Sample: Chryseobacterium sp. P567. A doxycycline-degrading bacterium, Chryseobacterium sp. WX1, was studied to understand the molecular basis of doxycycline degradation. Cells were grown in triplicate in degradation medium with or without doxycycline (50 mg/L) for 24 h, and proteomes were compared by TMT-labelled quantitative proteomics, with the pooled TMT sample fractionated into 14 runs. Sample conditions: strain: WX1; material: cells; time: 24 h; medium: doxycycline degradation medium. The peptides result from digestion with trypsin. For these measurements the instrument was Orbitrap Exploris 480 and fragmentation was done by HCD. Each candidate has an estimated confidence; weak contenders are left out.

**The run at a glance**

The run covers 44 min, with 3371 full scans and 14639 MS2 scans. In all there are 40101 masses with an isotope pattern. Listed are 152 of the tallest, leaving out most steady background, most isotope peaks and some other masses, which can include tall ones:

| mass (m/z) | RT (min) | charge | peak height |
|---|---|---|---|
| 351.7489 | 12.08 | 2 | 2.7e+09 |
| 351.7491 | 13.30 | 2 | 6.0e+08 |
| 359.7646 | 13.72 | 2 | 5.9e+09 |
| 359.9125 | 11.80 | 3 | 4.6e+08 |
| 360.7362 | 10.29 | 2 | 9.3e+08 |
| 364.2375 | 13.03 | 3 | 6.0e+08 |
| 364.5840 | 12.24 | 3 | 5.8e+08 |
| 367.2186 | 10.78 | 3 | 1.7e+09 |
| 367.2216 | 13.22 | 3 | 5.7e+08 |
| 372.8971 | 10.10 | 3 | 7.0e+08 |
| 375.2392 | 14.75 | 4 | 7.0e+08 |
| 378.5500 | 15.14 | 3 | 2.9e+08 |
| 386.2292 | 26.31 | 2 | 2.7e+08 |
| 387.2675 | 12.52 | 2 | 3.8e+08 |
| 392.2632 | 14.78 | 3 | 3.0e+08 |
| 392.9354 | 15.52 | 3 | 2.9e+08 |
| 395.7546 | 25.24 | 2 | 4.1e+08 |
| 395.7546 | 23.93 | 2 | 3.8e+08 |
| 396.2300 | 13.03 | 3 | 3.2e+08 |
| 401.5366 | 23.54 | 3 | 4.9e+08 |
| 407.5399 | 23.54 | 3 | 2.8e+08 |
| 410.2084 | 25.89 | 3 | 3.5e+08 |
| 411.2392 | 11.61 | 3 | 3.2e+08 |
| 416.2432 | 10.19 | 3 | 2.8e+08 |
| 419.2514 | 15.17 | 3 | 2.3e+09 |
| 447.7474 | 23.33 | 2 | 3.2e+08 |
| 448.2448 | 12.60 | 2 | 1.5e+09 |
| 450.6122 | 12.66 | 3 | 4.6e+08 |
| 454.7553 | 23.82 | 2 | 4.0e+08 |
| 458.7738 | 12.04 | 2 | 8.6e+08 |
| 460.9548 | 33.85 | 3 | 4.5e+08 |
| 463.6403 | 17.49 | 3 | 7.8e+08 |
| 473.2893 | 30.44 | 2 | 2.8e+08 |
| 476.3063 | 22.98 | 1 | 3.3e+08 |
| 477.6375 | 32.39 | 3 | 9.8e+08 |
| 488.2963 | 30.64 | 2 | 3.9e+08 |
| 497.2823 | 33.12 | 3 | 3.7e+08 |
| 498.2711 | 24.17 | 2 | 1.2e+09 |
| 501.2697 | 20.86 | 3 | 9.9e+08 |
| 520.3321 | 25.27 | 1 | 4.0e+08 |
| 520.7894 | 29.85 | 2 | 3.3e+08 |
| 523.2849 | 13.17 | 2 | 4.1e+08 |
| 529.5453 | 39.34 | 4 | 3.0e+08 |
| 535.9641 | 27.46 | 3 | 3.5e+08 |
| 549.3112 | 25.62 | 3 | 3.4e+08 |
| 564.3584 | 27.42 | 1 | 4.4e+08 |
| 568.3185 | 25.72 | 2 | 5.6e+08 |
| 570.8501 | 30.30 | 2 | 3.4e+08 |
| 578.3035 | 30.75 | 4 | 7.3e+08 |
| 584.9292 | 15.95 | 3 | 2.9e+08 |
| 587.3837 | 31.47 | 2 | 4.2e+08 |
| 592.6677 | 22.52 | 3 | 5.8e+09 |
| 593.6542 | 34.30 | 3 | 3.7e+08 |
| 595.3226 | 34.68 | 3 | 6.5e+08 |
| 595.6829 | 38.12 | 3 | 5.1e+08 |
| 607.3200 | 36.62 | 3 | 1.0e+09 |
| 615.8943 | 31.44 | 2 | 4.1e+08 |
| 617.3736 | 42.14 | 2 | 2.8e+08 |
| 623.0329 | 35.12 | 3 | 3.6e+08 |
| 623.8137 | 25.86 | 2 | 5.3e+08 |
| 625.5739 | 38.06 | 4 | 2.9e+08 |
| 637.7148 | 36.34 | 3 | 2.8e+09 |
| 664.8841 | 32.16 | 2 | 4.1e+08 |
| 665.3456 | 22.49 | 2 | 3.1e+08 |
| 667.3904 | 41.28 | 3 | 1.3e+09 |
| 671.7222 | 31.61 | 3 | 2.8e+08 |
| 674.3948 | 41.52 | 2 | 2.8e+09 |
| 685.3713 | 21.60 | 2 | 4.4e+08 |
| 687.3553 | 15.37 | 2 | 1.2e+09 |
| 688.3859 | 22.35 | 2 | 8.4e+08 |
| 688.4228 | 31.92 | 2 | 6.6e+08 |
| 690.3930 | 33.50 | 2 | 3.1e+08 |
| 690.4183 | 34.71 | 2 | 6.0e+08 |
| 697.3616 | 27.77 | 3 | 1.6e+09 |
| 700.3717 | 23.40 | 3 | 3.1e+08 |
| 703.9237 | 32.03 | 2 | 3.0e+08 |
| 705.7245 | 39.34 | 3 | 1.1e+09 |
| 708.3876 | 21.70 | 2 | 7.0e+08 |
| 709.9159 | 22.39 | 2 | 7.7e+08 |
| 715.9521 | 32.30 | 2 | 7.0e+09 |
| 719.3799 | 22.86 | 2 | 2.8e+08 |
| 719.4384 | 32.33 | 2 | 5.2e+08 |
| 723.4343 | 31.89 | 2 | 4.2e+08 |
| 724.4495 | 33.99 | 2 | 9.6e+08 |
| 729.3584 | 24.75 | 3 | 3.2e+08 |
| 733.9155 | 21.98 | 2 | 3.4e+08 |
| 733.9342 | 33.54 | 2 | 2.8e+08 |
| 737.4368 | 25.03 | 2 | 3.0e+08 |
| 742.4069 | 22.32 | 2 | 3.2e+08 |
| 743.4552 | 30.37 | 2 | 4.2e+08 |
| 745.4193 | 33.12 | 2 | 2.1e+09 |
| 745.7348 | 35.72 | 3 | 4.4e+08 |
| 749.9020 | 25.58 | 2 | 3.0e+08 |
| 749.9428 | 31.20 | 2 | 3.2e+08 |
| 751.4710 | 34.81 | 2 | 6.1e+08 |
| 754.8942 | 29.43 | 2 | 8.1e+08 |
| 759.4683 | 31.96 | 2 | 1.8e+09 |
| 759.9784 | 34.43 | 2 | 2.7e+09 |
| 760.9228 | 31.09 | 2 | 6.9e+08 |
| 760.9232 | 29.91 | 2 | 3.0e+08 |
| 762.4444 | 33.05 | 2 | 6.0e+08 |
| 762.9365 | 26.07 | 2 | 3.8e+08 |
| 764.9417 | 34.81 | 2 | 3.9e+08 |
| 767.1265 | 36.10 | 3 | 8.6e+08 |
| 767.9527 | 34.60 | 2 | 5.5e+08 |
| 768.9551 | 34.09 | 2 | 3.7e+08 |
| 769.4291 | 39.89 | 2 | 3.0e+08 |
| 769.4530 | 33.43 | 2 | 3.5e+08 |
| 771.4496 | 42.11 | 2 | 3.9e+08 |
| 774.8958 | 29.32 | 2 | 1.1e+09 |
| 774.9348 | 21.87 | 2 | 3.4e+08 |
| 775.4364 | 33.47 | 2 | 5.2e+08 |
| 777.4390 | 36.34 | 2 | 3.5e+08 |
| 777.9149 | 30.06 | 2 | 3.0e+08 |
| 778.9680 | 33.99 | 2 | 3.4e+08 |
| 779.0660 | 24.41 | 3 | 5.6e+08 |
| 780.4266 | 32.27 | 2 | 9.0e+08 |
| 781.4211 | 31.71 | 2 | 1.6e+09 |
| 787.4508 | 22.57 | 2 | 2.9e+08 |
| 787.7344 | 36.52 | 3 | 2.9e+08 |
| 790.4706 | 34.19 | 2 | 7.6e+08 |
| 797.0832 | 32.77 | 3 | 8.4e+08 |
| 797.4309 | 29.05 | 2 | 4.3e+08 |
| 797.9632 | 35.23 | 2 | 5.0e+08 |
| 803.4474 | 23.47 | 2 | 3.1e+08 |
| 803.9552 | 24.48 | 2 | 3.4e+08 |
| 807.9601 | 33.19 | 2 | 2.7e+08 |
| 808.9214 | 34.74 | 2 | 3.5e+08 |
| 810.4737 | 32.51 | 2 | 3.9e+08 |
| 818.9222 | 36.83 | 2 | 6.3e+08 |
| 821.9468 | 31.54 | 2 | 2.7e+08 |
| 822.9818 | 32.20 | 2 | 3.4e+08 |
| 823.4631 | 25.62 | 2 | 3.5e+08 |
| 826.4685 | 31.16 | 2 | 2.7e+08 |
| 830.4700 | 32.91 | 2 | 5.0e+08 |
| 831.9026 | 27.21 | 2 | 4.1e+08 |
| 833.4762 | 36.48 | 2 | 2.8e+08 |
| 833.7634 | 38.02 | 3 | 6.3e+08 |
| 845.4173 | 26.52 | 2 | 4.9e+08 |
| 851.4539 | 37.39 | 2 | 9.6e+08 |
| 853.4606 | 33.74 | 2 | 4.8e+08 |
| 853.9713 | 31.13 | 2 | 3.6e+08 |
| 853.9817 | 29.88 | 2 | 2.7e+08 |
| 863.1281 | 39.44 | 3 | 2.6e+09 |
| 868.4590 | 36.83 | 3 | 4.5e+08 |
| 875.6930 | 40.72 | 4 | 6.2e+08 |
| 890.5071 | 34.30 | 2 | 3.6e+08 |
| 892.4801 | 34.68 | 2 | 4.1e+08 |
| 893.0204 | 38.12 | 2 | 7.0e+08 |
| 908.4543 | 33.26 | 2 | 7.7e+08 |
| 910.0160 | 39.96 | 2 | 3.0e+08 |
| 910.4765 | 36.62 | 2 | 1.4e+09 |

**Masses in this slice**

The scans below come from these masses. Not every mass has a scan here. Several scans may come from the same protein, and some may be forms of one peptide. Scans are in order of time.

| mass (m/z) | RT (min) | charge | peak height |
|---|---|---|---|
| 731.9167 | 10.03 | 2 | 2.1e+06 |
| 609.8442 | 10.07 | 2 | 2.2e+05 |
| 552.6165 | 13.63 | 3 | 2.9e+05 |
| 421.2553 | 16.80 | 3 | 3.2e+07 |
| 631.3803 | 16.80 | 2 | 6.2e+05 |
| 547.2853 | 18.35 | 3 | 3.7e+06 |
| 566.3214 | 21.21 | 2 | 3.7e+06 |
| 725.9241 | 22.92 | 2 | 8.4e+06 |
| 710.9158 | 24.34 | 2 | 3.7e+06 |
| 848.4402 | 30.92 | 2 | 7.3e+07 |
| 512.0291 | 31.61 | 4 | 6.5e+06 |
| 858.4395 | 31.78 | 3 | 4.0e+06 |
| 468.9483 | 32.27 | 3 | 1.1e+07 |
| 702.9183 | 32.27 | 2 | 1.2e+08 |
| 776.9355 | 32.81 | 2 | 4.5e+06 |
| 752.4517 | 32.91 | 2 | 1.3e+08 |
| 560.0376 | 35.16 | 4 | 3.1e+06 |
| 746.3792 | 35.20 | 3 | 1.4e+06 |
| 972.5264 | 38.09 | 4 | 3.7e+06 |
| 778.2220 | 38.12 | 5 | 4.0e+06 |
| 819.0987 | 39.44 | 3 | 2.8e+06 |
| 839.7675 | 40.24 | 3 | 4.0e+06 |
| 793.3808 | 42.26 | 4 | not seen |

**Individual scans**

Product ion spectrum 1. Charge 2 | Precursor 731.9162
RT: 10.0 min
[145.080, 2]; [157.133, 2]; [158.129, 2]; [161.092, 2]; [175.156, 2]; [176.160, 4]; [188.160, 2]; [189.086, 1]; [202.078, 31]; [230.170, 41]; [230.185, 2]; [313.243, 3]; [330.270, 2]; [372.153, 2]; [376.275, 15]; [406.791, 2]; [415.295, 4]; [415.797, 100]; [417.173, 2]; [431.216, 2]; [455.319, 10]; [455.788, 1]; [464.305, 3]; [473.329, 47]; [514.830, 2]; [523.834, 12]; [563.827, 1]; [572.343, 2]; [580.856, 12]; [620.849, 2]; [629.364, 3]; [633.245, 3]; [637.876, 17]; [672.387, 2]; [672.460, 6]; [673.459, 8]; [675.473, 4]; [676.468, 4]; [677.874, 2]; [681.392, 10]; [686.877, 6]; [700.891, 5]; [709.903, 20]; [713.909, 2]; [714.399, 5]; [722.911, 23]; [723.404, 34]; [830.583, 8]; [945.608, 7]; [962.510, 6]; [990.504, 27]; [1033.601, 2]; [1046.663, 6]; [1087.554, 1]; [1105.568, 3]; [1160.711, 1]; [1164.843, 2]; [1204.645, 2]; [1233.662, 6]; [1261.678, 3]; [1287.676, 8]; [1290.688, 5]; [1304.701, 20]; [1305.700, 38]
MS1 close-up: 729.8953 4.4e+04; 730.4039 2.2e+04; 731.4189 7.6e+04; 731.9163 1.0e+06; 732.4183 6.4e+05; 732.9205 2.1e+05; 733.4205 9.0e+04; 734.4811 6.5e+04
Fragment ions: 376.275 -> y1 +K[TMT6plex], 473.329 -> y2 +P, 830.583 -> y3 +K[TMT6plex], 945.608 -> y4 +D, 1046.663 -> y5 +T, 523.834 -> y5 2+, 1160.711 -> y6 +N, 580.856 -> y6 2+, 637.876 -> y7 2+ +N, 681.392 -> y8 2+ +S, 189.086 -> b2 +TS, 417.173 -> b4 +NN, 633.245 -> b6 +TD, 990.504 -> b7 +K[TMT6plex], 1087.554 -> b8 +P, 455.319 -> y2-H2O, 464.305 -> y4-H2O 2+, 514.830 -> y5-H2O 2+, 572.343 -> y6-NH3 2+, 629.364 -> y7-NH3 2+, 672.387 -> y8-H2O 2+, 161.092 -> a2, 962.510 -> a7, 722.911 -> parent-H2O 2+, 723.404 -> parent-NH3 2+, 230.170 -> tag ion
Rank 1: TSNNTDK[TMT6plex]PK[TMT6plex]
Confidence: 99%
Protein: Leucine--tRNA ligase (leuS, A0A411DI35, Chryseobacterium indologenes)

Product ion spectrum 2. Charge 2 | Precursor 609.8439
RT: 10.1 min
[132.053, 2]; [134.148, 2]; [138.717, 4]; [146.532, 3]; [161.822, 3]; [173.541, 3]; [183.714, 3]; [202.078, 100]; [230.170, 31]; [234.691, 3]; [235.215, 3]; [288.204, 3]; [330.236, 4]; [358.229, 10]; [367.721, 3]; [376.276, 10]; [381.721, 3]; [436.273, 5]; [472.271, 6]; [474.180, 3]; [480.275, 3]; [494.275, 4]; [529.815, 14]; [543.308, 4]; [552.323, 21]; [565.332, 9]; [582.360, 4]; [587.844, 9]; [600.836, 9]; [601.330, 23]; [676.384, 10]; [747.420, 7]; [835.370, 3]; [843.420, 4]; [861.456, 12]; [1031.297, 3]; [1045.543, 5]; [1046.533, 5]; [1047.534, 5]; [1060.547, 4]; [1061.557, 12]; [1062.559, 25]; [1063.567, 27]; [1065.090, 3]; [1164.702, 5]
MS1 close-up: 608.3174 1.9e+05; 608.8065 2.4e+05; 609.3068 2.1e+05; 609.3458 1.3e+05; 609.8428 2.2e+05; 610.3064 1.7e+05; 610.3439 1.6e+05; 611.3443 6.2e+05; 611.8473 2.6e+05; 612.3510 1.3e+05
Fragment ions: 376.276 -> y1 +K[TMT6plex], 676.384 -> y4 +GNE, 747.420 -> y5 +A, 861.456 -> y6 +N, 358.229 -> b1 +[TMT6plex]-Q, 472.271 -> b2 +N, 543.308 -> b3 +A, 843.420 -> b6 +GNE, 330.236 -> a1, 600.836 -> parent-H2O 2+, 601.330 -> parent-NH3 2+, 230.170 -> tag ion
Rank 1: [TMT6plex]-QNAGNEK[TMT6plex]
Confidence: 55%
Alternative assignments: other (confidence 45%)
Protein: Putative K(+)-stimulated pyrophosphate-energized sodium pump (hppA, A0AAD0YQT3, Chryseobacterium indologenes), if the peptide is right

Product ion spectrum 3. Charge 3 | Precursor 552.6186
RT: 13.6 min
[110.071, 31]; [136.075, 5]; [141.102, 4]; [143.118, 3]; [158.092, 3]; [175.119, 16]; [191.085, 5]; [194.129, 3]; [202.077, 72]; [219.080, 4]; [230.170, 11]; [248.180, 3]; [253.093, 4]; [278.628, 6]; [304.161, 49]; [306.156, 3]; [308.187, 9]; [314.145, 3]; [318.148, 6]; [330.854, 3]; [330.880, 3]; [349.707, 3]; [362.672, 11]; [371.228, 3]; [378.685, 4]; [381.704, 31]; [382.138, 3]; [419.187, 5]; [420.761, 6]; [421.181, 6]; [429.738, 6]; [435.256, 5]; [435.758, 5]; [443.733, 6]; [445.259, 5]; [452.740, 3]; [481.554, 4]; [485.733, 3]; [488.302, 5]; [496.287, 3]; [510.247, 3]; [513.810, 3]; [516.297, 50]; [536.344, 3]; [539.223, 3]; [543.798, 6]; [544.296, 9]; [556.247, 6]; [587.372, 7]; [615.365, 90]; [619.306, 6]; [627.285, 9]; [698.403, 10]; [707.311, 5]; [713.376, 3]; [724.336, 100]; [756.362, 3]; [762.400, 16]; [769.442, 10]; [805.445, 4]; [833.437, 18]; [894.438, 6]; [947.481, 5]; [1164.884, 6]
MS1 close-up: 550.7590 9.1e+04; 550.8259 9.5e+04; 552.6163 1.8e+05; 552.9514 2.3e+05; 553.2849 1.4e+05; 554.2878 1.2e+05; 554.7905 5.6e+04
Fragment ions: 175.119 -> y1 +R, 304.161 -> y2 +E, 419.187 -> y3 +D, 556.247 -> y4 +H, 278.628 -> y4 2+, 627.285 -> y5 +A, 314.145 -> y5 2+, 724.336 -> y6 +P, 362.672 -> y6 2+, 894.438 -> y8 +AV, 445.259 -> b3 +[TMT6plex]-GTG, 516.297 -> b4 +A, 615.365 -> b5 +V, 762.400 -> b6 +M[Oxidation], 833.437 -> b7 +A, 158.092 -> y1-NH3, 539.223 -> y4-NH3, 707.311 -> y6-NH3, 698.403 -> b6-CH4SO, 769.442 -> b7-CH4SO, 488.302 -> a4, 587.372 -> a5, 805.445 -> a7, 191.085 -> M[Oxidation]A-CO internal, 219.080 -> M[Oxidation]A internal, 253.093 -> HD internal, 306.156 -> PAH internal, 318.148 -> AVM[Oxidation] internal, 382.138 -> HDE internal, 421.181 -> PAHD internal, 110.071 -> H immonium, 230.170 -> tag ion
Rank 1: [TMT6plex]-GTGAVM[Oxidation]AVPAHDER
Confidence: 99%
Protein: Leucine--tRNA ligase (leuS, A0A411DI35, Chryseobacterium indologenes)

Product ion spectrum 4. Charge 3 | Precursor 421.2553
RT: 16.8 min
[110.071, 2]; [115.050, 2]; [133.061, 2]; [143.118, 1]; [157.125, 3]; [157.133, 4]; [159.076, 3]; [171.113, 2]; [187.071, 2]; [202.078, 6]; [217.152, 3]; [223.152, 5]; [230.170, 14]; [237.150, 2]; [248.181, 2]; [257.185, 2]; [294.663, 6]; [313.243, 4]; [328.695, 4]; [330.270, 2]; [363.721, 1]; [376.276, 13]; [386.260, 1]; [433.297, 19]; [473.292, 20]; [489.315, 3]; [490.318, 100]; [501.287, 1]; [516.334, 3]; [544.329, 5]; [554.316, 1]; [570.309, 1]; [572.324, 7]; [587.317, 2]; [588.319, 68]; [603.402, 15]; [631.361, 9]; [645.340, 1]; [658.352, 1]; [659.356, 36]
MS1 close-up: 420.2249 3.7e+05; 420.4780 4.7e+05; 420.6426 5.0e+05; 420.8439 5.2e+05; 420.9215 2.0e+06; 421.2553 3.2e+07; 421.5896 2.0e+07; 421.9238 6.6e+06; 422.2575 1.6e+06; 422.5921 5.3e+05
Fragment ions: 376.276 -> y1 +K[TMT6plex], 433.297 -> y2 +G, 217.152 -> y2 2+, 490.318 -> y3 +G, 603.402 -> y4 +L, 473.292 -> b2 +DK[TMT6plex], 237.150 -> b2 2+, 588.319 -> b3 +D, 294.663 -> b3 2+, 659.356 -> b4 +A, 570.309 -> b3-H2O, 631.361 -> a4, 115.050 -> GG internal, 143.118 -> LG-CO internal, 159.076 -> DA-CO internal, 171.113 -> LG internal, 187.071 -> DA internal, 544.329 -> K[TMT6plex]DA internal, 230.170 -> tag ion
Rank 1: DK[TMT6plex]DALGGK[TMT6plex]
Confidence: 99%
Protein: Tetratricopeptide repeat protein (EU348_18265, A0A411DRL9, Chryseobacterium indologenes)

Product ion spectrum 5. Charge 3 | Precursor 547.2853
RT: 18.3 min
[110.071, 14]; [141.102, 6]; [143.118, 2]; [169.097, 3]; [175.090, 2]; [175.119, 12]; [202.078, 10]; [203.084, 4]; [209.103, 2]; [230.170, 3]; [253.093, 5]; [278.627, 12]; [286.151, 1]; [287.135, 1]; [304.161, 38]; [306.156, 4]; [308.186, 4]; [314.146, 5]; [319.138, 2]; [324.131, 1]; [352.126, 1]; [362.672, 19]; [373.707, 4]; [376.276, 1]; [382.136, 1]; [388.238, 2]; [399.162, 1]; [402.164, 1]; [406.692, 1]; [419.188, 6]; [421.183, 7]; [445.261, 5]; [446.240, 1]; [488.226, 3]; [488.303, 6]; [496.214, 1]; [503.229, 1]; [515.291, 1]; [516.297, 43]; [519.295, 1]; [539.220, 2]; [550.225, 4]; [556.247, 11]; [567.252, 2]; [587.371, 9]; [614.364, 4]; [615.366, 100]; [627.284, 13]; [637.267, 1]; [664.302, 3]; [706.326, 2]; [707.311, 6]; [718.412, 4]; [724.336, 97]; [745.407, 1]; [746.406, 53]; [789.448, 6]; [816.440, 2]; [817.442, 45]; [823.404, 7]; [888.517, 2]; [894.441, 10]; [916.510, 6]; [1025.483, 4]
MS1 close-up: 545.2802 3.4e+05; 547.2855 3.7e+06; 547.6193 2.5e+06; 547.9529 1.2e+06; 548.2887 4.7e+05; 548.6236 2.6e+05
Relative to scan 3, the neutral mass is about 16.00 Da lighter. Shared peaks include that scan's y3, y4, y4 2+, y5, y5 2+, y6, y6 2+ and y8. Shifted by that mass: scan 3's b6 to 746.406, b7 to 817.442.
Fragment ions: 175.119 -> y1 +R, 304.161 -> y2 +E, 419.188 -> y3 +D, 556.247 -> y4 +H, 278.627 -> y4 2+, 627.284 -> y5 +A, 314.146 -> y5 2+, 724.336 -> y6 +P, 362.672 -> y6 2+, 823.404 -> y7 +V, 894.441 -> y8 +A, 1025.483 -> y9 +M, 388.238 -> b2 +[TMT6plex]-GT, 445.261 -> b3 +G, 516.297 -> b4 +A, 615.366 -> b5 +V, 746.406 -> b6 +M, 817.442 -> b7 +A, 916.510 -> b8 +V, 286.151 -> y2-H2O, 287.135 -> y2-NH3, 402.164 -> y3-NH3, 539.220 -> y4-NH3, 706.326 -> y6-H2O, 707.311 -> y6-NH3, 488.303 -> a4, 587.371 -> a5, 718.412 -> a6, 789.448 -> a7, 888.517 -> a8, 141.102 -> PA-CO internal, 169.097 -> PA internal, 175.090 -> MA-CO internal, 203.084 -> MA internal, 209.103 -> AH internal, 253.093 -> HD internal, 306.156 -> PAH internal, 324.131 -> AHD internal, 382.136 -> HDE internal, 421.183 -> PAHD internal, 550.225 -> PAHDE internal, 110.071 -> H immonium, 230.170 -> tag ion
Rank 1: [TMT6plex]-GTGAVMAVPAHDER
Confidence: 99%
Protein: Leucine--tRNA ligase (leuS, A0A411DI35, Chryseobacterium indologenes)

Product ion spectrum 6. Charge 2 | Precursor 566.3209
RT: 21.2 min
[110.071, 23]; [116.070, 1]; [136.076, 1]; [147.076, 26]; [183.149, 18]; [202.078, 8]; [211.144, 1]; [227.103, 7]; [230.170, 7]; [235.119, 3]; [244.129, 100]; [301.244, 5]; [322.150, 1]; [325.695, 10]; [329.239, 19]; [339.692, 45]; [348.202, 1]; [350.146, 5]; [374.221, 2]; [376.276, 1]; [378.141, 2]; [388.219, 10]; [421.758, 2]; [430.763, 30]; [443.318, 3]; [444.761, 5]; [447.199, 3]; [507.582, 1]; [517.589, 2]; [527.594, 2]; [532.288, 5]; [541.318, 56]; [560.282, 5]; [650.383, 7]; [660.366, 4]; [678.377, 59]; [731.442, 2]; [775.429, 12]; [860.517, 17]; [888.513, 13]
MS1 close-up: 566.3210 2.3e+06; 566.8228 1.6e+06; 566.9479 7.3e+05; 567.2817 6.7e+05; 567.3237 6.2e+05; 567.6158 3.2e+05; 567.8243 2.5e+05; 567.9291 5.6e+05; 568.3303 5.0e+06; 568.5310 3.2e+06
Fragment ions: 147.076 -> y1 +Q, 244.129 -> y2 +P, 329.239 -> b1 +[TMT6plex]-V, 541.318 -> b3 +PD, 678.377 -> b4 +H, 339.692 -> b4 2+, 775.429 -> b5 +P, 388.219 -> b5 2+, 888.513 -> b6 +I, 444.761 -> b6 2+, 227.103 -> y2-NH3, 660.366 -> b4-H2O, 301.244 -> a1, 650.383 -> a4, 860.517 -> a6, 183.149 -> PI-CO internal, 211.144 -> PI internal, 235.119 -> HP internal, 348.202 -> HPI internal, 350.146 -> PDH internal, 447.199 -> PDHP internal, 560.282 -> PDHPI internal, 110.071 -> H immonium, 230.170 -> tag ion
Rank 1: [TMT6plex]-VPDHPIPQ
Confidence: 99%
Protein: Threonylcarbamoyl-AMP synthase (EU348_10480, A0A411DMI9, Chryseobacterium indologenes)

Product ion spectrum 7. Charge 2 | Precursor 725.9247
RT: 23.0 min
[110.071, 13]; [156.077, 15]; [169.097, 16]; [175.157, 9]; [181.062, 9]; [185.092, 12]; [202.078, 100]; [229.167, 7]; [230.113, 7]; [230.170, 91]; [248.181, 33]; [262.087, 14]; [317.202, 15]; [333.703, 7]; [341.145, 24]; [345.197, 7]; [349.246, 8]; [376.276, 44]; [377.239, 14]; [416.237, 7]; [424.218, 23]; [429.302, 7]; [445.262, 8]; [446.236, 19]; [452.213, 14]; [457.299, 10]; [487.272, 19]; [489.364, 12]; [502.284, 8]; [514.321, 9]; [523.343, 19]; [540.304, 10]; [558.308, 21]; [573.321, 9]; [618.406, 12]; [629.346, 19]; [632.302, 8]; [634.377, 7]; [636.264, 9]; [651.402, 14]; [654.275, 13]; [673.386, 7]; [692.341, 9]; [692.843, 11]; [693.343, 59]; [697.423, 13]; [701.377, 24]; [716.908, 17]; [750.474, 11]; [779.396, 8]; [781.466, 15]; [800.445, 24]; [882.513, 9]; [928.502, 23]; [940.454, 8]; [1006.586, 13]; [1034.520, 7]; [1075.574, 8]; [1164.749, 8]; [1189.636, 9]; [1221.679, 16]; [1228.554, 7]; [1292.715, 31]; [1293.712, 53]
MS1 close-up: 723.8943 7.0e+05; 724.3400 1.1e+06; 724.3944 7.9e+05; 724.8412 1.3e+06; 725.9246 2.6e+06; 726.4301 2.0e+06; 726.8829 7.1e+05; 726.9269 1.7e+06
Fragment ions: 376.276 -> y1 +K[TMT6plex], 523.343 -> y2 +F, 651.402 -> y3 +Q, 750.474 -> y4 +V, 1006.586 -> y7 +GAQ, 317.202 -> b1 +[TMT6plex]-S, 445.262 -> b2 +Q, 502.284 -> b3 +G, 573.321 -> b4 +A, 701.377 -> b5 +Q, 800.445 -> b6 +V, 928.502 -> b7 +Q, 1075.574 -> b8 +F, 634.377 -> y3-NH3, 673.386 -> a5, 230.170 -> tag ion
Rank 1: [TMT6plex]-SQGAQVQFK[TMT6plex]
Confidence: 99%
Protein: Leucine--tRNA ligase (leuS, A0A411DI35, Chryseobacterium indologenes)

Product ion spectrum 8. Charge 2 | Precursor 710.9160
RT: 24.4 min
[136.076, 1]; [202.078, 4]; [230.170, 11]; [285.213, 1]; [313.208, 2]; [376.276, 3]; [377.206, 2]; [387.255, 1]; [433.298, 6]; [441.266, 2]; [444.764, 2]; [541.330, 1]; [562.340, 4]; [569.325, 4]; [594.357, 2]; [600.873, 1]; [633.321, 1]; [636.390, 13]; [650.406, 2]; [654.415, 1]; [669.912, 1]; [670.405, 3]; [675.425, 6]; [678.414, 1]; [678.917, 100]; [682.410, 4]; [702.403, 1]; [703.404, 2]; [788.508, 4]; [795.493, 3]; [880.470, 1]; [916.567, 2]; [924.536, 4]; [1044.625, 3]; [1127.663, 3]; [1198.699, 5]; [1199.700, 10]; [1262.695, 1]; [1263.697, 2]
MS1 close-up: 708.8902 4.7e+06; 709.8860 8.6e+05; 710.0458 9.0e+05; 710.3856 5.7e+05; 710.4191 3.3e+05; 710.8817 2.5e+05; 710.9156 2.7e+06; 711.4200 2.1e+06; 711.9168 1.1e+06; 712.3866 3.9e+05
Fragment ions: 376.276 -> y1 +K[TMT6plex], 433.298 -> y2 +G, 562.340 -> y3 +E, 675.425 -> y4 +L, 788.508 -> y5 +I, 916.567 -> y6 +Q, 1044.625 -> y7 +Q, 377.206 -> b1 +[TMT6plex]-M[Oxidation], 633.321 -> b3 +QQ, 441.266 -> b2-CH4SO, 569.325 -> b3-CH4SO, 682.410 -> b4-CH4SO, 795.493 -> b5-CH4SO, 924.536 -> b6-CH4SO, 678.917 -> parent-CH4SO 2+, 702.403 -> parent-NH3 2+, 230.170 -> tag ion
Rank 1: [TMT6plex]-M[Oxidation]QQILEGK[TMT6plex]
Confidence: 90%
Protein: Leucine--tRNA ligase (leuS, A0A411DI35, Chryseobacterium indologenes)

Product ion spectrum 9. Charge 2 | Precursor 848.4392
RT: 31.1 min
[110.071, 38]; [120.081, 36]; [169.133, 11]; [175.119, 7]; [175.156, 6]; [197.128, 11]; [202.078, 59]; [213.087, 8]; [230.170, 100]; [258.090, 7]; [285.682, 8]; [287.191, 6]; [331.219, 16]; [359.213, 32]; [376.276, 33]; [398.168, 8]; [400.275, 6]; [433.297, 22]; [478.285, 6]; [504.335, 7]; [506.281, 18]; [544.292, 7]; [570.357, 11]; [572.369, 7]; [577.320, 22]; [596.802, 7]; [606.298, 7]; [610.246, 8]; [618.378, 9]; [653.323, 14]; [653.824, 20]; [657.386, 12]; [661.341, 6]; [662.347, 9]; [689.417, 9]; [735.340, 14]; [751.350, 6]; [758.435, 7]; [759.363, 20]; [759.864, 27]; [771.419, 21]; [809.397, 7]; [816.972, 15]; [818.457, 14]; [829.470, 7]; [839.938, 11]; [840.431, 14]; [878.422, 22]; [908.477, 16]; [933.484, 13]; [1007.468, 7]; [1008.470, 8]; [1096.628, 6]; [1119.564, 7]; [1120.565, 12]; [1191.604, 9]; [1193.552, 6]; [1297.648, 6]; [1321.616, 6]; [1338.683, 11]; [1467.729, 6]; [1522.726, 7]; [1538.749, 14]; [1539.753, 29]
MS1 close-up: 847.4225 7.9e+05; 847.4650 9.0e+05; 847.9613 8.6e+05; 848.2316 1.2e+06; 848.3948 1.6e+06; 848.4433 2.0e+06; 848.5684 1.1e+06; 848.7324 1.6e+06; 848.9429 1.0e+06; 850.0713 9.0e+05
Fragment ions: 376.276 -> y1 +K[TMT6plex], 504.335 -> y2 +Q, 618.378 -> y3 +N, 689.417 -> y4 +A, 818.457 -> y5 +E, 933.484 -> y6 +D, 1119.564 -> y7 +W, 359.213 -> b1 +[TMT6plex]-E, 506.281 -> b2 +F, 577.320 -> b3 +A, 878.422 -> b5 +WD, 1007.468 -> b6 +E, 331.219 -> a1, 478.285 -> a2, 120.081 -> F immonium, 230.170 -> tag ion, 1008.470 -> b6 13C
Rank 1: [TMT6plex]-EFAWDEANQK[TMT6plex]
Confidence: 99%
Protein: Leucine--tRNA ligase (leuS, A0A411DI35, Chryseobacterium indologenes)

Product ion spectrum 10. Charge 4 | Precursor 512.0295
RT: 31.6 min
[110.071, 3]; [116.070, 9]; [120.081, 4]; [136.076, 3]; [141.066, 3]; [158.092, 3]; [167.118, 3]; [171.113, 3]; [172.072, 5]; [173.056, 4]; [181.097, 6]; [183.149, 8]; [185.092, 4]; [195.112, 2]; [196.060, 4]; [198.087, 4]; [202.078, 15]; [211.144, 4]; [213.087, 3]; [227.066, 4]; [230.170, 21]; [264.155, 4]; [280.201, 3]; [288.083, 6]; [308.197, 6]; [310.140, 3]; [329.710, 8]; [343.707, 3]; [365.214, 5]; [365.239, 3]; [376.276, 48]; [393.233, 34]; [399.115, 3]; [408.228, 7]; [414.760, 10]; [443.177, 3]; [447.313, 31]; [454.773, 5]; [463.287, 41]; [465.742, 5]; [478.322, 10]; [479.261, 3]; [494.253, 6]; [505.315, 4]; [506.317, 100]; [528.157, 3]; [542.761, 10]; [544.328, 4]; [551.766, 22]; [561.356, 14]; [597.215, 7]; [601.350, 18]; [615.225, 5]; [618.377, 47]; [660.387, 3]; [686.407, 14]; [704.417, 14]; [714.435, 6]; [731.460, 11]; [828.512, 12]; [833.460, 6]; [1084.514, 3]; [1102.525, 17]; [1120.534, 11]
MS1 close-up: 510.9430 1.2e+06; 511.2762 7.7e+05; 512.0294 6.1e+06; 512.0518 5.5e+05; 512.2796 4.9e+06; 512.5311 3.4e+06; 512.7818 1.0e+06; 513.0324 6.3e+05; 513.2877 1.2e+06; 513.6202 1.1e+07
Fragment ions: 376.276 -> y1 +K[TMT6plex], 447.313 -> y2 +A, 561.356 -> y3 +N, 618.377 -> y4 +G, 731.460 -> y5 +L, 828.512 -> y6 +P, 414.760 -> y6 2+, 463.287 -> y7 2+ +P, 393.233 -> b1 +[TMT6plex]-Y, 506.317 -> b2 +L, 704.417 -> b4 +PT, 833.460 -> b5 +E, 1120.534 -> b8 +DGD, 544.328 -> y3-NH3, 601.350 -> y4-NH3, 714.435 -> y5-NH3, 454.773 -> y7-NH3 2+, 686.407 -> b4-H2O, 1102.525 -> b8-H2O, 365.239 -> a1, 478.322 -> a2, 167.118 -> PP-CO internal, 171.113 -> LG internal, 172.072 -> GN internal, 173.056 -> DG internal, 183.149 -> LP-CO internal, 185.092 -> DP-CO internal, 195.112 -> PP internal, 211.144 -> LP internal, 213.087 -> DP internal, 288.083 -> DGD internal, 308.197 -> PPL internal, 310.140 -> DPP internal, 443.177 -> PTED internal, 479.261 -> PPLGN internal, 615.225 -> PTEDGD internal, 136.076 -> Y immonium, 230.170 -> tag ion
Rank 1: [TMT6plex]-YLPTEDGDPPLGNAK[TMT6plex]
Confidence: 99%
Protein: Leucine--tRNA ligase (leuS, A0A411DI35, Chryseobacterium indologenes)

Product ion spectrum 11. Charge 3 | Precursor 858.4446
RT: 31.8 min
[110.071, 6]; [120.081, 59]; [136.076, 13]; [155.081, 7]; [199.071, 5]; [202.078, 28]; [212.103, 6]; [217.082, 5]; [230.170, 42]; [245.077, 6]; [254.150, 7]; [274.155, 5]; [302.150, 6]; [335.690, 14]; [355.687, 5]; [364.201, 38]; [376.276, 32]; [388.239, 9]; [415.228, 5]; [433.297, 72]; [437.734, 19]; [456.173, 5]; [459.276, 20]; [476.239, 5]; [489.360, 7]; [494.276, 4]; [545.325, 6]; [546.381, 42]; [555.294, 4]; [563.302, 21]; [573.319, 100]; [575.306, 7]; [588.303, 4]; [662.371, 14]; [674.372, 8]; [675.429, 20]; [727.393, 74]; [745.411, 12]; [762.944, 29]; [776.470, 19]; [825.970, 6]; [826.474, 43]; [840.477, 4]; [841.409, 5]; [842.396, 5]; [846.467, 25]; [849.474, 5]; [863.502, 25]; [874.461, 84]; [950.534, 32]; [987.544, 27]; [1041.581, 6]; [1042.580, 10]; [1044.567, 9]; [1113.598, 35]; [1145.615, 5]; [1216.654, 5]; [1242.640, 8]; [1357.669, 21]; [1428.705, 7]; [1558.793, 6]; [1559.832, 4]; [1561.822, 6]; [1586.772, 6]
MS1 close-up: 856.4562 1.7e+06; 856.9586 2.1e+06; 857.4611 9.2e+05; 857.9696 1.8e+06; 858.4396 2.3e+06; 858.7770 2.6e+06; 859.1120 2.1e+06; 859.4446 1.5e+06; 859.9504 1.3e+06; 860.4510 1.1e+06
Fragment ions: 376.276 -> y1 +K[TMT6plex], 433.297 -> y2 +G, 546.381 -> y3 +I, 675.429 -> y4 +E, 776.470 -> y5 +T, 863.502 -> y6 +S, 950.534 -> y7 +S, 1113.598 -> y8 +Y, 1242.640 -> y9 +E, 1357.669 -> y10 +N[Deamidated], 1428.705 -> y11 +A, 1586.772 -> y13 +GT, 388.239 -> b2 +[TMT6plex]-SA, 459.276 -> b3 +A, 573.319 -> b4 +N, 727.393 -> b6 +PG, 874.461 -> b7 +F, 987.544 -> b8 +I, 1044.567 -> b9 +G, 1145.615 -> b10 +T, 1216.654 -> b11 +A, 545.325 -> a4, 846.467 -> a7, 155.081 -> PG internal, 212.103 -> NP internal, 217.082 -> N[Deamidated]E-CO internal, 245.077 -> N[Deamidated]E internal, 302.150 -> PGF internal, 120.081 -> F immonium, 136.076 -> Y immonium, 230.170 -> tag ion
Rank 1: [TMT6plex]-SAANPGFIGTAN[Deamidated]EYSSTEIGK[TMT6plex]
Confidence: 98%
Protein: Tetratricopeptide repeat protein (EU348_18265, A0A411DRL9, Chryseobacterium indologenes)

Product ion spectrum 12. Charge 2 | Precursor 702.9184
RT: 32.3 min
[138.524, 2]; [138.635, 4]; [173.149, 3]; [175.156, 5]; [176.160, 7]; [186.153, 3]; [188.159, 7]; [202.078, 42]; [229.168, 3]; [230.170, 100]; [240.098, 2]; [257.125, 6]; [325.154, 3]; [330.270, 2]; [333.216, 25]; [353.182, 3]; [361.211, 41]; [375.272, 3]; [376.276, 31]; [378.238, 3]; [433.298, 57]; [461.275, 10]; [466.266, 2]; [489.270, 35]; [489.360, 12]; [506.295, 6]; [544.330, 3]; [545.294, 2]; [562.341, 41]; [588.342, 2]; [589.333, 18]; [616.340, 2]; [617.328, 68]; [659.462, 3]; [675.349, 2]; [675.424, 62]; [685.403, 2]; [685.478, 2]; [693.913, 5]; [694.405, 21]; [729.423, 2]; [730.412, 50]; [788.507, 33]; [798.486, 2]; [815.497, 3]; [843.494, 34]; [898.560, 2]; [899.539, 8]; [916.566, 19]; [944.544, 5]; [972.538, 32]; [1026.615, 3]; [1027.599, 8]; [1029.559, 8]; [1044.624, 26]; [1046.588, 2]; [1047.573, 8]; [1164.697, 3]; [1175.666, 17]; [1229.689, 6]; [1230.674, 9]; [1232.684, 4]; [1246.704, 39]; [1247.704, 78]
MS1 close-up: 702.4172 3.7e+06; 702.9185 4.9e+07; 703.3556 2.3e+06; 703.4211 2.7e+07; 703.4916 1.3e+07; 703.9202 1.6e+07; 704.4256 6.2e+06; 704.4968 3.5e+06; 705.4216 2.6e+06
Compared with scan 8, the neutral mass is about 16.00 Da lighter. Recurring here: that scan's y1, y2, y3, y4, y5, y6 and y7. Moved by the same mass: scan 8's b1 to 361.211, b3 to 617.328.
Fragment ions: 376.276 -> y1 +K[TMT6plex], 433.298 -> y2 +G, 562.341 -> y3 +E, 675.424 -> y4 +L, 788.507 -> y5 +I, 916.566 -> y6 +Q, 1044.624 -> y7 +Q, 361.211 -> b1 +[TMT6plex]-M, 489.270 -> b2 +Q, 617.328 -> b3 +Q, 730.412 -> b4 +I, 843.494 -> b5 +L, 972.538 -> b6 +E, 1029.559 -> b7 +G, 544.330 -> y3-H2O, 898.560 -> y6-H2O, 899.539 -> y6-NH3, 1026.615 -> y7-H2O, 1027.599 -> y7-NH3, 333.216 -> a1, 461.275 -> a2, 589.333 -> a3, 815.497 -> a5, 944.544 -> a6, 693.913 -> parent-H2O 2+, 694.405 -> parent-NH3 2+, 257.125 -> QQ internal, 230.170 -> tag ion
Rank 1: [TMT6plex]-MQQILEGK[TMT6plex]
Confidence: 99%
Protein: Leucine--tRNA ligase (leuS, A0A411DI35, Chryseobacterium indologenes)

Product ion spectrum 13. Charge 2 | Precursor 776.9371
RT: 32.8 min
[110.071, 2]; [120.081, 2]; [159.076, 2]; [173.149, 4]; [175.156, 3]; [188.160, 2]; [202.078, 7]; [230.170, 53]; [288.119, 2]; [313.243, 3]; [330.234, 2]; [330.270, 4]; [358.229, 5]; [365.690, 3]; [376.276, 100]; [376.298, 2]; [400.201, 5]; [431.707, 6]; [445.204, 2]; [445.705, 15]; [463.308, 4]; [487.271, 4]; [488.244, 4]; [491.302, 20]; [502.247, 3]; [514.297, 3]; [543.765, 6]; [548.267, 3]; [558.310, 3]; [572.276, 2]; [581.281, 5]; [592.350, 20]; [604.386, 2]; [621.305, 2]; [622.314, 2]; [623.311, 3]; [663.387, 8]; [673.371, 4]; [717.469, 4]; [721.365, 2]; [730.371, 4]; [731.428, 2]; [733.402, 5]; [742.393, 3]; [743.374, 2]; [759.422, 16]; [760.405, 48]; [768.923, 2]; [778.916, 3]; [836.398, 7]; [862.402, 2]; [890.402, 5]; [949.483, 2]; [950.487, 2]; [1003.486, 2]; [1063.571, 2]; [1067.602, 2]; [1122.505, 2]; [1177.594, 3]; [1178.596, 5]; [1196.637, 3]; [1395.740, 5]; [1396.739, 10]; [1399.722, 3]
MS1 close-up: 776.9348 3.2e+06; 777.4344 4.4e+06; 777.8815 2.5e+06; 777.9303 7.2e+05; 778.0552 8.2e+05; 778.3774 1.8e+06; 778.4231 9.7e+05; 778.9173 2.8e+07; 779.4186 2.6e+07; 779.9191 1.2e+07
Fragment ions: 376.276 -> y1 +K[TMT6plex], 491.302 -> y2 +D, 604.386 -> y3 +L, 717.469 -> y4 +L, 358.229 -> b1 +[TMT6plex]-Q, 487.271 -> b2 +E, 558.310 -> b3 +A, 721.365 -> b4 +Y, 836.398 -> b5 +D, 949.483 -> b6 +L, 1177.594 -> b8 +LD, 330.234 -> a1, 230.170 -> tag ion, 950.487 -> b6 13C
Rank 1: [TMT6plex]-QEAYDLLDK[TMT6plex]
Confidence: 99%
Protein: Tetratricopeptide repeat protein (EU348_18265, A0A411DRL9, Chryseobacterium indologenes)

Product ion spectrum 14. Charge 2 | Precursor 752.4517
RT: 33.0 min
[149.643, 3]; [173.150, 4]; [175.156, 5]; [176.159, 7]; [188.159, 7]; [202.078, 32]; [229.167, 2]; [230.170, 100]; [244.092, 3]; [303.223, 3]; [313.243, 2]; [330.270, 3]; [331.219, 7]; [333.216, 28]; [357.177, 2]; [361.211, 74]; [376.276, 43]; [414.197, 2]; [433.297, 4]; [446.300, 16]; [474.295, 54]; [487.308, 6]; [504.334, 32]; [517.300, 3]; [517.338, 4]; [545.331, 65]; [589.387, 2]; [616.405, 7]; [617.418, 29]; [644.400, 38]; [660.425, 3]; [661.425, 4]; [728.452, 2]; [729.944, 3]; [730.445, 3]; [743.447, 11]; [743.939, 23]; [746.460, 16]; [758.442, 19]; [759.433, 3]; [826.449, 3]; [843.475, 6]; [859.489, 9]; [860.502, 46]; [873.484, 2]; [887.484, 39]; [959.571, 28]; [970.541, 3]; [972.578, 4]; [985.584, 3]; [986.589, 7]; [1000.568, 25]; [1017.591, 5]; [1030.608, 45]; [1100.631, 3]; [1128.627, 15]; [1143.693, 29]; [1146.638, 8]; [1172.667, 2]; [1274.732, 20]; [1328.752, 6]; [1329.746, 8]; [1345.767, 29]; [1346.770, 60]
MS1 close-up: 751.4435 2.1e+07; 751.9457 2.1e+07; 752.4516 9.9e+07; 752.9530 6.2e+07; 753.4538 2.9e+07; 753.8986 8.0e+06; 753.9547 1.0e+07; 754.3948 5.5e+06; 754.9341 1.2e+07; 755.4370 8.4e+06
Fragment ions: 376.276 -> y1 +K[TMT6plex], 504.334 -> y2 +Q, 617.418 -> y3 +L, 746.460 -> y4 +E, 860.502 -> y5 +N, 959.571 -> y6 +V, 1030.608 -> y7 +A, 1143.693 -> y8 +I, 361.211 -> b1 +[TMT6plex]-M, 474.295 -> b2 +I, 545.331 -> b3 +A, 644.400 -> b4 +V, 758.442 -> b5 +N, 887.484 -> b6 +E, 1000.568 -> b7 +L, 1128.627 -> b8 +Q, 487.308 -> y2-NH3, 728.452 -> y4-H2O, 843.475 -> y5-NH3, 333.216 -> a1, 446.300 -> a2, 517.338 -> a3, 616.405 -> a4, 730.445 -> a5, 859.489 -> a6, 972.578 -> a7, 1100.631 -> a8, 743.447 -> parent-H2O 2+, 743.939 -> parent-NH3 2+, 244.092 -> NE internal, 357.177 -> NEL internal, 414.197 -> AVNE internal, 230.170 -> tag ion
Rank 1: [TMT6plex]-MIAVNELQK[TMT6plex]
Confidence: 99%
Protein: Leucine--tRNA ligase (leuS, A0A411DI35, Chryseobacterium indologenes)

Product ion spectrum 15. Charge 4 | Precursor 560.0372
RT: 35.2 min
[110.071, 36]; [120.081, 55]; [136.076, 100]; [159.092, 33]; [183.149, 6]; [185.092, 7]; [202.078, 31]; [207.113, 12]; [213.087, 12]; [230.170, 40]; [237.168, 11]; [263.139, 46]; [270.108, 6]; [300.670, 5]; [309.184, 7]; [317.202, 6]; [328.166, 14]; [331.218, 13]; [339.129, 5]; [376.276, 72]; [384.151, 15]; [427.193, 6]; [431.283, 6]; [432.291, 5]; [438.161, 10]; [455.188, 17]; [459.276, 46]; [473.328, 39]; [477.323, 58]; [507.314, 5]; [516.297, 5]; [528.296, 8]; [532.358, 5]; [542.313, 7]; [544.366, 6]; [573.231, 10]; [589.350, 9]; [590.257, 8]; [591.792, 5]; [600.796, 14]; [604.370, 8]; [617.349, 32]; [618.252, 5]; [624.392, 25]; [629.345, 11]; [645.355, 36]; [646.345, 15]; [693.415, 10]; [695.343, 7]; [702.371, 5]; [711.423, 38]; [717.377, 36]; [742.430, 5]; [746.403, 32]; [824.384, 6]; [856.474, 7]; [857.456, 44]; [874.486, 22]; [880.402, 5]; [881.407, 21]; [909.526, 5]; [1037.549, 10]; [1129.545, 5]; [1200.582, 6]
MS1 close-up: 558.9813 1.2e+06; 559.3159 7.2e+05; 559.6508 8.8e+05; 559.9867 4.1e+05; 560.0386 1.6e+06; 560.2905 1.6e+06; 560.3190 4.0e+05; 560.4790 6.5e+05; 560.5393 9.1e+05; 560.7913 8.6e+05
Fragment ions: 376.276 -> y1 +K[TMT6plex], 477.323 -> y2 +T, 624.392 -> y3 +F, 711.423 -> y4 +S, 874.486 -> y5 +Y, 1037.549 -> y6 +Y, 331.218 -> b1 +[TMT6plex]-T, 459.276 -> b2 +Q, 645.355 -> b3 +W, 746.403 -> b4 +T, 1129.545 -> b8, 1200.582 -> b9 +A, 693.415 -> y4-H2O, 856.474 -> y5-H2O, 857.456 -> y5-NH3, 431.283 -> a2, 185.092 -> PD-CO internal, 213.087 -> PD internal, 270.108 -> PDG internal, 384.151 -> PDGN internal, 455.188 -> PDGNA internal, 618.252 -> PDGNAY internal, 120.081 -> F immonium, 136.076 -> Y immonium, 159.092 -> W immonium, 230.170 -> tag ion
Rank 1: [TMT6plex]-TQWTPDGNAYYSFTK[TMT6plex]
Confidence: 99%
Protein: S9 family peptidase (EU348_07810, A0A411DLB3, Chryseobacterium indologenes)

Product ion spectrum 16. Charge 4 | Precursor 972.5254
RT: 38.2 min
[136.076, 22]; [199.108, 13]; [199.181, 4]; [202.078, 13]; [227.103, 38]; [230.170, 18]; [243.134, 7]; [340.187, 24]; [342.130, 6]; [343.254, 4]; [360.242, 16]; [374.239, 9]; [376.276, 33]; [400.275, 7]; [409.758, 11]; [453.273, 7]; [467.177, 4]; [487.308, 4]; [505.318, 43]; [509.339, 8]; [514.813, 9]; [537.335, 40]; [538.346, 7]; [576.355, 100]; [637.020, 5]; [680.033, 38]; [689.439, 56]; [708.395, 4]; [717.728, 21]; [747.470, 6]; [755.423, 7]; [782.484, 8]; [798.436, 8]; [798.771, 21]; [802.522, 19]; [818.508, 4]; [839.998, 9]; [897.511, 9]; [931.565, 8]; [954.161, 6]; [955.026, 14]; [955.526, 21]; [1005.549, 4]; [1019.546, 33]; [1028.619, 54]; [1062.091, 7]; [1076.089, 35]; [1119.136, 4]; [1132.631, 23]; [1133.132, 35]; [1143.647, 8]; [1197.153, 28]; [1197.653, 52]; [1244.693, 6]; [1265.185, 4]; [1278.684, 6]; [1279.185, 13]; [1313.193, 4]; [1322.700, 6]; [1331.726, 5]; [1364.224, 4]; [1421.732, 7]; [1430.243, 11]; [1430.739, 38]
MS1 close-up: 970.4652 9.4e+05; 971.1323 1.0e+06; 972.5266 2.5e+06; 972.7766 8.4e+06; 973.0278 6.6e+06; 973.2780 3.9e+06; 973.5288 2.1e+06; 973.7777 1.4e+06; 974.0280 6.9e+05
Fragment ions: 376.276 -> y1 +K[TMT6plex], 505.318 -> y2 +E, 576.355 -> y3 +A, 689.439 -> y4 +I, 802.522 -> y5 +L, 931.565 -> y6 +E, 1028.619 -> y7 +P, 514.813 -> y7 2+, 1143.647 -> y8 +D, 1244.693 -> y9 +T, 1331.726 -> y10 +S, 343.254 -> b1 +[TMT6plex]-L, 400.275 -> b2 +G, 537.335 -> b3 +H, 747.470 -> b5 +PI, 374.239 -> b5 2+, 818.508 -> b6 +A, 409.758 -> b6 2+, 453.273 -> b7 2+ +S, 782.484 -> b11 2+, 839.998 -> b12 2+ +D, 897.511 -> b13 2+ +D, 955.026 -> b14 2+ +D, 637.020 -> b14 3+, 1019.546 -> b15 2+ +E, 680.033 -> b15 3+, 1076.089 -> b16 2+ +I, 717.728 -> b16 3+, 1132.631 -> b17 2+ +I, 755.423 -> b17 3+, 1197.153 -> b18 2+ +E, 798.436 -> b18 3+, 1278.684 -> b19 2+ +Y, 1430.243 -> b22 2+ +STD, 487.308 -> y2-H2O, 1313.193 -> b20-H2O 2+, 1421.732 -> b22-NH3 2+, 509.339 -> a3, 199.108 -> PE-CO internal, 227.103 -> PE internal, 243.134 -> EI internal, 340.187 -> PEL internal, 342.130 -> DPE internal, 467.177 -> YSTD internal, 136.076 -> Y immonium, 230.170 -> tag ion, 798.771 -> b18 3+ 13C, 955.526 -> b14 2+ 13C, 1133.132 -> b17 2+ 13C, 1197.653 -> b18 2+ 13C, 1279.185 -> b19 2+ 13C
Rank 1: [TMT6plex]-LGHPIASTSIK[TMT6plex]DDDEIIEYSTDPELIAEK[TMT6plex]
Confidence: 99%
Protein: Threonylcarbamoyl-AMP synthase (EU348_10480, A0A411DMI9, Chryseobacterium indologenes)

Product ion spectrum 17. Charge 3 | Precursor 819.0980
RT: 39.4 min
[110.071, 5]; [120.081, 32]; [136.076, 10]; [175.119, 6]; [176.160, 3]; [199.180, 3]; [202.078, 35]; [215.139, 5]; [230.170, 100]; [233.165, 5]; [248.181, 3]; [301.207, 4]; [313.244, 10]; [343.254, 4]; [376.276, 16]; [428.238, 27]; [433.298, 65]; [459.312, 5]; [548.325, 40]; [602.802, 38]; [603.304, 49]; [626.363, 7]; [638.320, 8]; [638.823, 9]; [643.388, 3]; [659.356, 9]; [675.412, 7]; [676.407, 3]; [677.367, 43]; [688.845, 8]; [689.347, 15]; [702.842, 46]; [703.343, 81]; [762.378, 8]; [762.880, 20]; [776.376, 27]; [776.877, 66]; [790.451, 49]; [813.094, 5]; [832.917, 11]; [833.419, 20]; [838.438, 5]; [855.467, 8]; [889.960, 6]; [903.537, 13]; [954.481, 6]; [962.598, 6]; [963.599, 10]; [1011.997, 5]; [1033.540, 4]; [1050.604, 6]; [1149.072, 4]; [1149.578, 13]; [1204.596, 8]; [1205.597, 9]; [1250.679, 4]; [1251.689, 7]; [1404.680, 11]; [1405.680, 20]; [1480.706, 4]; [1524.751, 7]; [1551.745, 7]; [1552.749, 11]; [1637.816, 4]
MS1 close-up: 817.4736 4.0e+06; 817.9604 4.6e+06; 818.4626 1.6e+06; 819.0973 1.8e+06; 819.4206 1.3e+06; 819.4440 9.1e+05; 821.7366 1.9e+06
Fragment ions: 376.276 -> y1 +K[TMT6plex], 433.298 -> y2 +G, 548.325 -> y3 +D, 677.367 -> y4 +E, 790.451 -> y5 +L, 903.537 -> y6 +I, 1050.604 -> y7 +F, 1250.679 -> y9 +AE, 301.207 -> b1 +[TMT6plex]-A, 643.388 -> b3 +WR, 855.467 -> b5 +PD, 428.238 -> b5 2+, 1204.596 -> b8 +YAD, 602.802 -> b8 2+, 638.320 -> b9 2+ +A, 1404.680 -> b10 +E, 702.842 -> b10 2+, 1551.745 -> b11 +F, 776.376 -> b11 2+, 832.917 -> b12 2+ +I, 659.356 -> y4-H2O, 626.363 -> b3-NH3, 838.438 -> b5-NH3, 813.094 -> parent-NH3 3+, 120.081 -> F immonium, 136.076 -> Y immonium, 230.170 -> tag ion, 603.304 -> b8 2+ 13C, 638.823 -> b9 2+ 13C, 703.343 -> b10 2+ 13C, 776.877 -> b11 2+ 13C, 833.419 -> b12 2+ 13C, 1205.597 -> b8 13C, 1251.689 -> y9 13C, 1405.680 -> b10 13C, 1552.749 -> b11 13C
Rank 1: [TMT6plex]-AWRPDYADAEFILEDGK[TMT6plex] via the M+1 peak
Confidence: 99%
Protein: Leucine--tRNA ligase (leuS, A0A411DI35, Chryseobacterium indologenes)

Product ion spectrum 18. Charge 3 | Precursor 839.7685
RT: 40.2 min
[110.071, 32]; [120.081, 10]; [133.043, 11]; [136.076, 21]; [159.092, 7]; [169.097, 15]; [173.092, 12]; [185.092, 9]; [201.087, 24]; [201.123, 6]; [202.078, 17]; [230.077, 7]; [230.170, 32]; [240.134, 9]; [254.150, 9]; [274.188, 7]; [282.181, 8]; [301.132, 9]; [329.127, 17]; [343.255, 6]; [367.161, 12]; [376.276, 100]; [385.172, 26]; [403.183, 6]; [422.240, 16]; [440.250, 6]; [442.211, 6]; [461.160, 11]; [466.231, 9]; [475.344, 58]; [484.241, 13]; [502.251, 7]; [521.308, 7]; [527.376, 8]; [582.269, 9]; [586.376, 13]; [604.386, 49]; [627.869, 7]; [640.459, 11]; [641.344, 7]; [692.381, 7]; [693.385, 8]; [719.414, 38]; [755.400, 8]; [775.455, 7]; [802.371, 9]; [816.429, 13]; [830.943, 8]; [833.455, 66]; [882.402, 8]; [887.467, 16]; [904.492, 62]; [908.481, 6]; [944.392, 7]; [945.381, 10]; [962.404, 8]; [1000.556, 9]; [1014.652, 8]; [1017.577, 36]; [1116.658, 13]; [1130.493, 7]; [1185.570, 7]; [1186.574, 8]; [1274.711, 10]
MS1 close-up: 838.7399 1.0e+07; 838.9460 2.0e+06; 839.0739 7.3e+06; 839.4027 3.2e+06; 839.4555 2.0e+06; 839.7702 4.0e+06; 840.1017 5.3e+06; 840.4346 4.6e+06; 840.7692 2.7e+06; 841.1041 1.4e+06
Fragment ions: 376.276 -> y1 +K[TMT6plex], 475.344 -> y2 +V, 604.386 -> y3 +E, 719.414 -> y4 +D, 833.455 -> y5 +N, 904.492 -> y6 +A, 1017.577 -> y7 +L, 1274.711 -> y10 +GTV, 201.087 -> b2 +AE, 403.183 -> b4 +TT, 502.251 -> b5 +V, 802.371 -> b7 +NW, 962.404 -> b8 +C[Carbamidomethyl], 1130.493 -> b10 +PA, 586.376 -> y3-H2O, 816.429 -> y5-NH3, 887.467 -> y6-NH3, 1000.556 -> y7-NH3, 385.172 -> b4-H2O, 484.241 -> b5-H2O, 944.392 -> b8-H2O, 945.381 -> b8-NH3, 173.092 -> a2, 169.097 -> PA internal, 201.123 -> TV internal, 230.077 -> ND internal, 282.181 -> PAL internal, 301.132 -> NW internal, 329.127 -> C[Carbamidomethyl]PA internal, 440.250 -> PALGT internal, 442.211 -> C[Carbamidomethyl]PAL internal, 461.160 -> NWC[Carbamidomethyl] internal, 133.043 -> C(cam) immonium, 159.092 -> W immonium, 230.170 -> tag ion
Rank 1: AETTVNWC[Carbamidomethyl]PALGTVLANDEVK[TMT6plex]
Confidence: 99%
Protein: Leucine--tRNA ligase (leuS, A0A411DI35, Chryseobacterium indologenes)

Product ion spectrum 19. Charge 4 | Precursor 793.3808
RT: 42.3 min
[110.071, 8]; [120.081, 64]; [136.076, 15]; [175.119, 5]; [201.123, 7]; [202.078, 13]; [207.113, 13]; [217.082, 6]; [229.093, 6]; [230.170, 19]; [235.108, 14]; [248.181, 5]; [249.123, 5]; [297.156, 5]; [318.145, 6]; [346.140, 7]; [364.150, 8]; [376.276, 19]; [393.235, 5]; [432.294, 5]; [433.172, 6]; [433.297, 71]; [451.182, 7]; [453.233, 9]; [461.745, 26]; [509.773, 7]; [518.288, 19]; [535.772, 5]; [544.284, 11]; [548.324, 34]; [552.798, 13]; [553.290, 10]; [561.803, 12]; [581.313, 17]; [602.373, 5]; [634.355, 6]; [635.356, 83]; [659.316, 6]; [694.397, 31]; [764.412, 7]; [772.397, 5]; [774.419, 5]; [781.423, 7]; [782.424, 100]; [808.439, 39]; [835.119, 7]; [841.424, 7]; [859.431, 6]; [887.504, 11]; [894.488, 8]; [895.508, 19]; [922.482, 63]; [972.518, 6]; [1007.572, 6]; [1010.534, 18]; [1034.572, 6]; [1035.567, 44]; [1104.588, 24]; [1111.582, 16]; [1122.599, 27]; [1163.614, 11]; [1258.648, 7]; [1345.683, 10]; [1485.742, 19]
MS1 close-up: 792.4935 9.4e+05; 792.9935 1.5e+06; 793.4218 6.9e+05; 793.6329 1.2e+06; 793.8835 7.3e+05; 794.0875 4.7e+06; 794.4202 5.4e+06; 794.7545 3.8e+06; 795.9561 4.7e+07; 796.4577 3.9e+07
Fragment ions: 175.119 -> y1 +R, 659.316 -> b4, 772.397 -> b5 +L, 859.431 -> b6 +S, 972.518 -> b7 +L, 841.424 -> b6-H2O, 120.081 -> F immonium, 136.076 -> Y immonium, 230.170 -> tag ion
Rank 1: [TMT6plex]-NDEALSLLDQAATASDDPYTTYYFTR
Confidence: 55%
Alternative assignments: other (confidence 45%)
Protein: Tetratricopeptide repeat protein (EU348_18265, A0A411DRL9, Chryseobacterium indologenes), if the peptide is right

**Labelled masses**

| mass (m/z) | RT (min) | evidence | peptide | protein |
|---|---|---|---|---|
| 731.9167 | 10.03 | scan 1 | TSNNTDK[TMT6plex]PK[TMT6plex] | leuS |
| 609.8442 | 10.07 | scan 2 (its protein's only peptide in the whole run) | [TMT6plex]-QNAGNEK[TMT6plex] (uncertain) | hppA, if the peptide is right (rests on one peptide) |
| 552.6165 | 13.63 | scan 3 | [TMT6plex]-GTGAVM[Oxidation]AVPAHDER | leuS |
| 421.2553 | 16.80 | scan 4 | DK[TMT6plex]DALGGK[TMT6plex] | Tetratricopeptide repeat protein (A0A411DRL9) |
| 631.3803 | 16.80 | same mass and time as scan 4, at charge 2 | DK[TMT6plex]DALGGK[TMT6plex] | Tetratricopeptide repeat protein (A0A411DRL9) |
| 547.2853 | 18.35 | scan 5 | [TMT6plex]-GTGAVMAVPAHDER | leuS |
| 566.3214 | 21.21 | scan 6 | [TMT6plex]-VPDHPIPQ | Threonylcarbamoyl-AMP synthase (A0A411DMI9) |
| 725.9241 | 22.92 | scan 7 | [TMT6plex]-SQGAQVQFK[TMT6plex] | leuS |
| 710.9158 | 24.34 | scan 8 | [TMT6plex]-M[Oxidation]QQILEGK[TMT6plex] | leuS |
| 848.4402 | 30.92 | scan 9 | [TMT6plex]-EFAWDEANQK[TMT6plex] | leuS |
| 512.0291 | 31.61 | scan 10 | [TMT6plex]-YLPTEDGDPPLGNAK[TMT6plex] | leuS |
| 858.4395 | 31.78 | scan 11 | [TMT6plex]-SAANPGFIGTAN[Deamidated]EYSSTEIGK[TMT6plex] | Tetratricopeptide repeat protein (A0A411DRL9) |
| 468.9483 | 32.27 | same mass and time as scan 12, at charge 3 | [TMT6plex]-MQQILEGK[TMT6plex] | leuS |
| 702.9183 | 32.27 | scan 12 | [TMT6plex]-MQQILEGK[TMT6plex] | leuS |
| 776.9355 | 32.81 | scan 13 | [TMT6plex]-QEAYDLLDK[TMT6plex] | Tetratricopeptide repeat protein (A0A411DRL9) |
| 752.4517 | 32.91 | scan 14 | [TMT6plex]-MIAVNELQK[TMT6plex] | leuS |
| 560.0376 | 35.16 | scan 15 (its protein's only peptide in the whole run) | [TMT6plex]-TQWTPDGNAYYSFTK[TMT6plex] | S9 family peptidase (A0A411DLB3) (rests on one peptide) |
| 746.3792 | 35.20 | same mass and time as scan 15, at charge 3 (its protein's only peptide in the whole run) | [TMT6plex]-TQWTPDGNAYYSFTK[TMT6plex] | S9 family peptidase (A0A411DLB3) (rests on one peptide) |
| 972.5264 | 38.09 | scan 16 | [TMT6plex]-LGHPIASTSIK[TMT6plex]DDDEIIEYSTDPELIAEK[TMT6plex] | Threonylcarbamoyl-AMP synthase (A0A411DMI9) |
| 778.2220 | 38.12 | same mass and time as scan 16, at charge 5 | [TMT6plex]-LGHPIASTSIK[TMT6plex]DDDEIIEYSTDPELIAEK[TMT6plex] | Threonylcarbamoyl-AMP synthase (A0A411DMI9) |
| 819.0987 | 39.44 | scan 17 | [TMT6plex]-AWRPDYADAEFILEDGK[TMT6plex] via the M+1 peak | leuS |
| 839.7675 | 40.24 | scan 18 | AETTVNWC[Carbamidomethyl]PALGTVLANDEVK[TMT6plex] | leuS |
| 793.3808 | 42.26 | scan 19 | [TMT6plex]-NDEALSLLDQAATASDDPYTTYYFTR (uncertain) | Tetratricopeptide repeat protein (A0A411DRL9), if the peptide is right |

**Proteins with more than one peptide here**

- Scans 1, 3, 5, 7, 8, 9, 10, 12, 14, 17 and 18: 9 peptides of Leucine--tRNA ligase (leuS, A0A411DI35, Chryseobacterium indologenes). These scans cover residues 24-32, 208-228, 282-290, 388-401, 513-537, 687-703, 815-823 and 913-920 of its 937 residues.
- Scans 4, 11 and 13: 3 peptides of Tetratricopeptide repeat protein (EU348_18265, A0A411DRL9, Chryseobacterium indologenes). These scans cover residues 87-115 and 132-140 of its 235 residues. Scan 19 may belong here too.
- Scans 6 and 16: 2 peptides of Threonylcarbamoyl-AMP synthase (EU348_10480, A0A411DMI9, Chryseobacterium indologenes). These scans cover residues 123-130 and 136-164 of its 203 residues.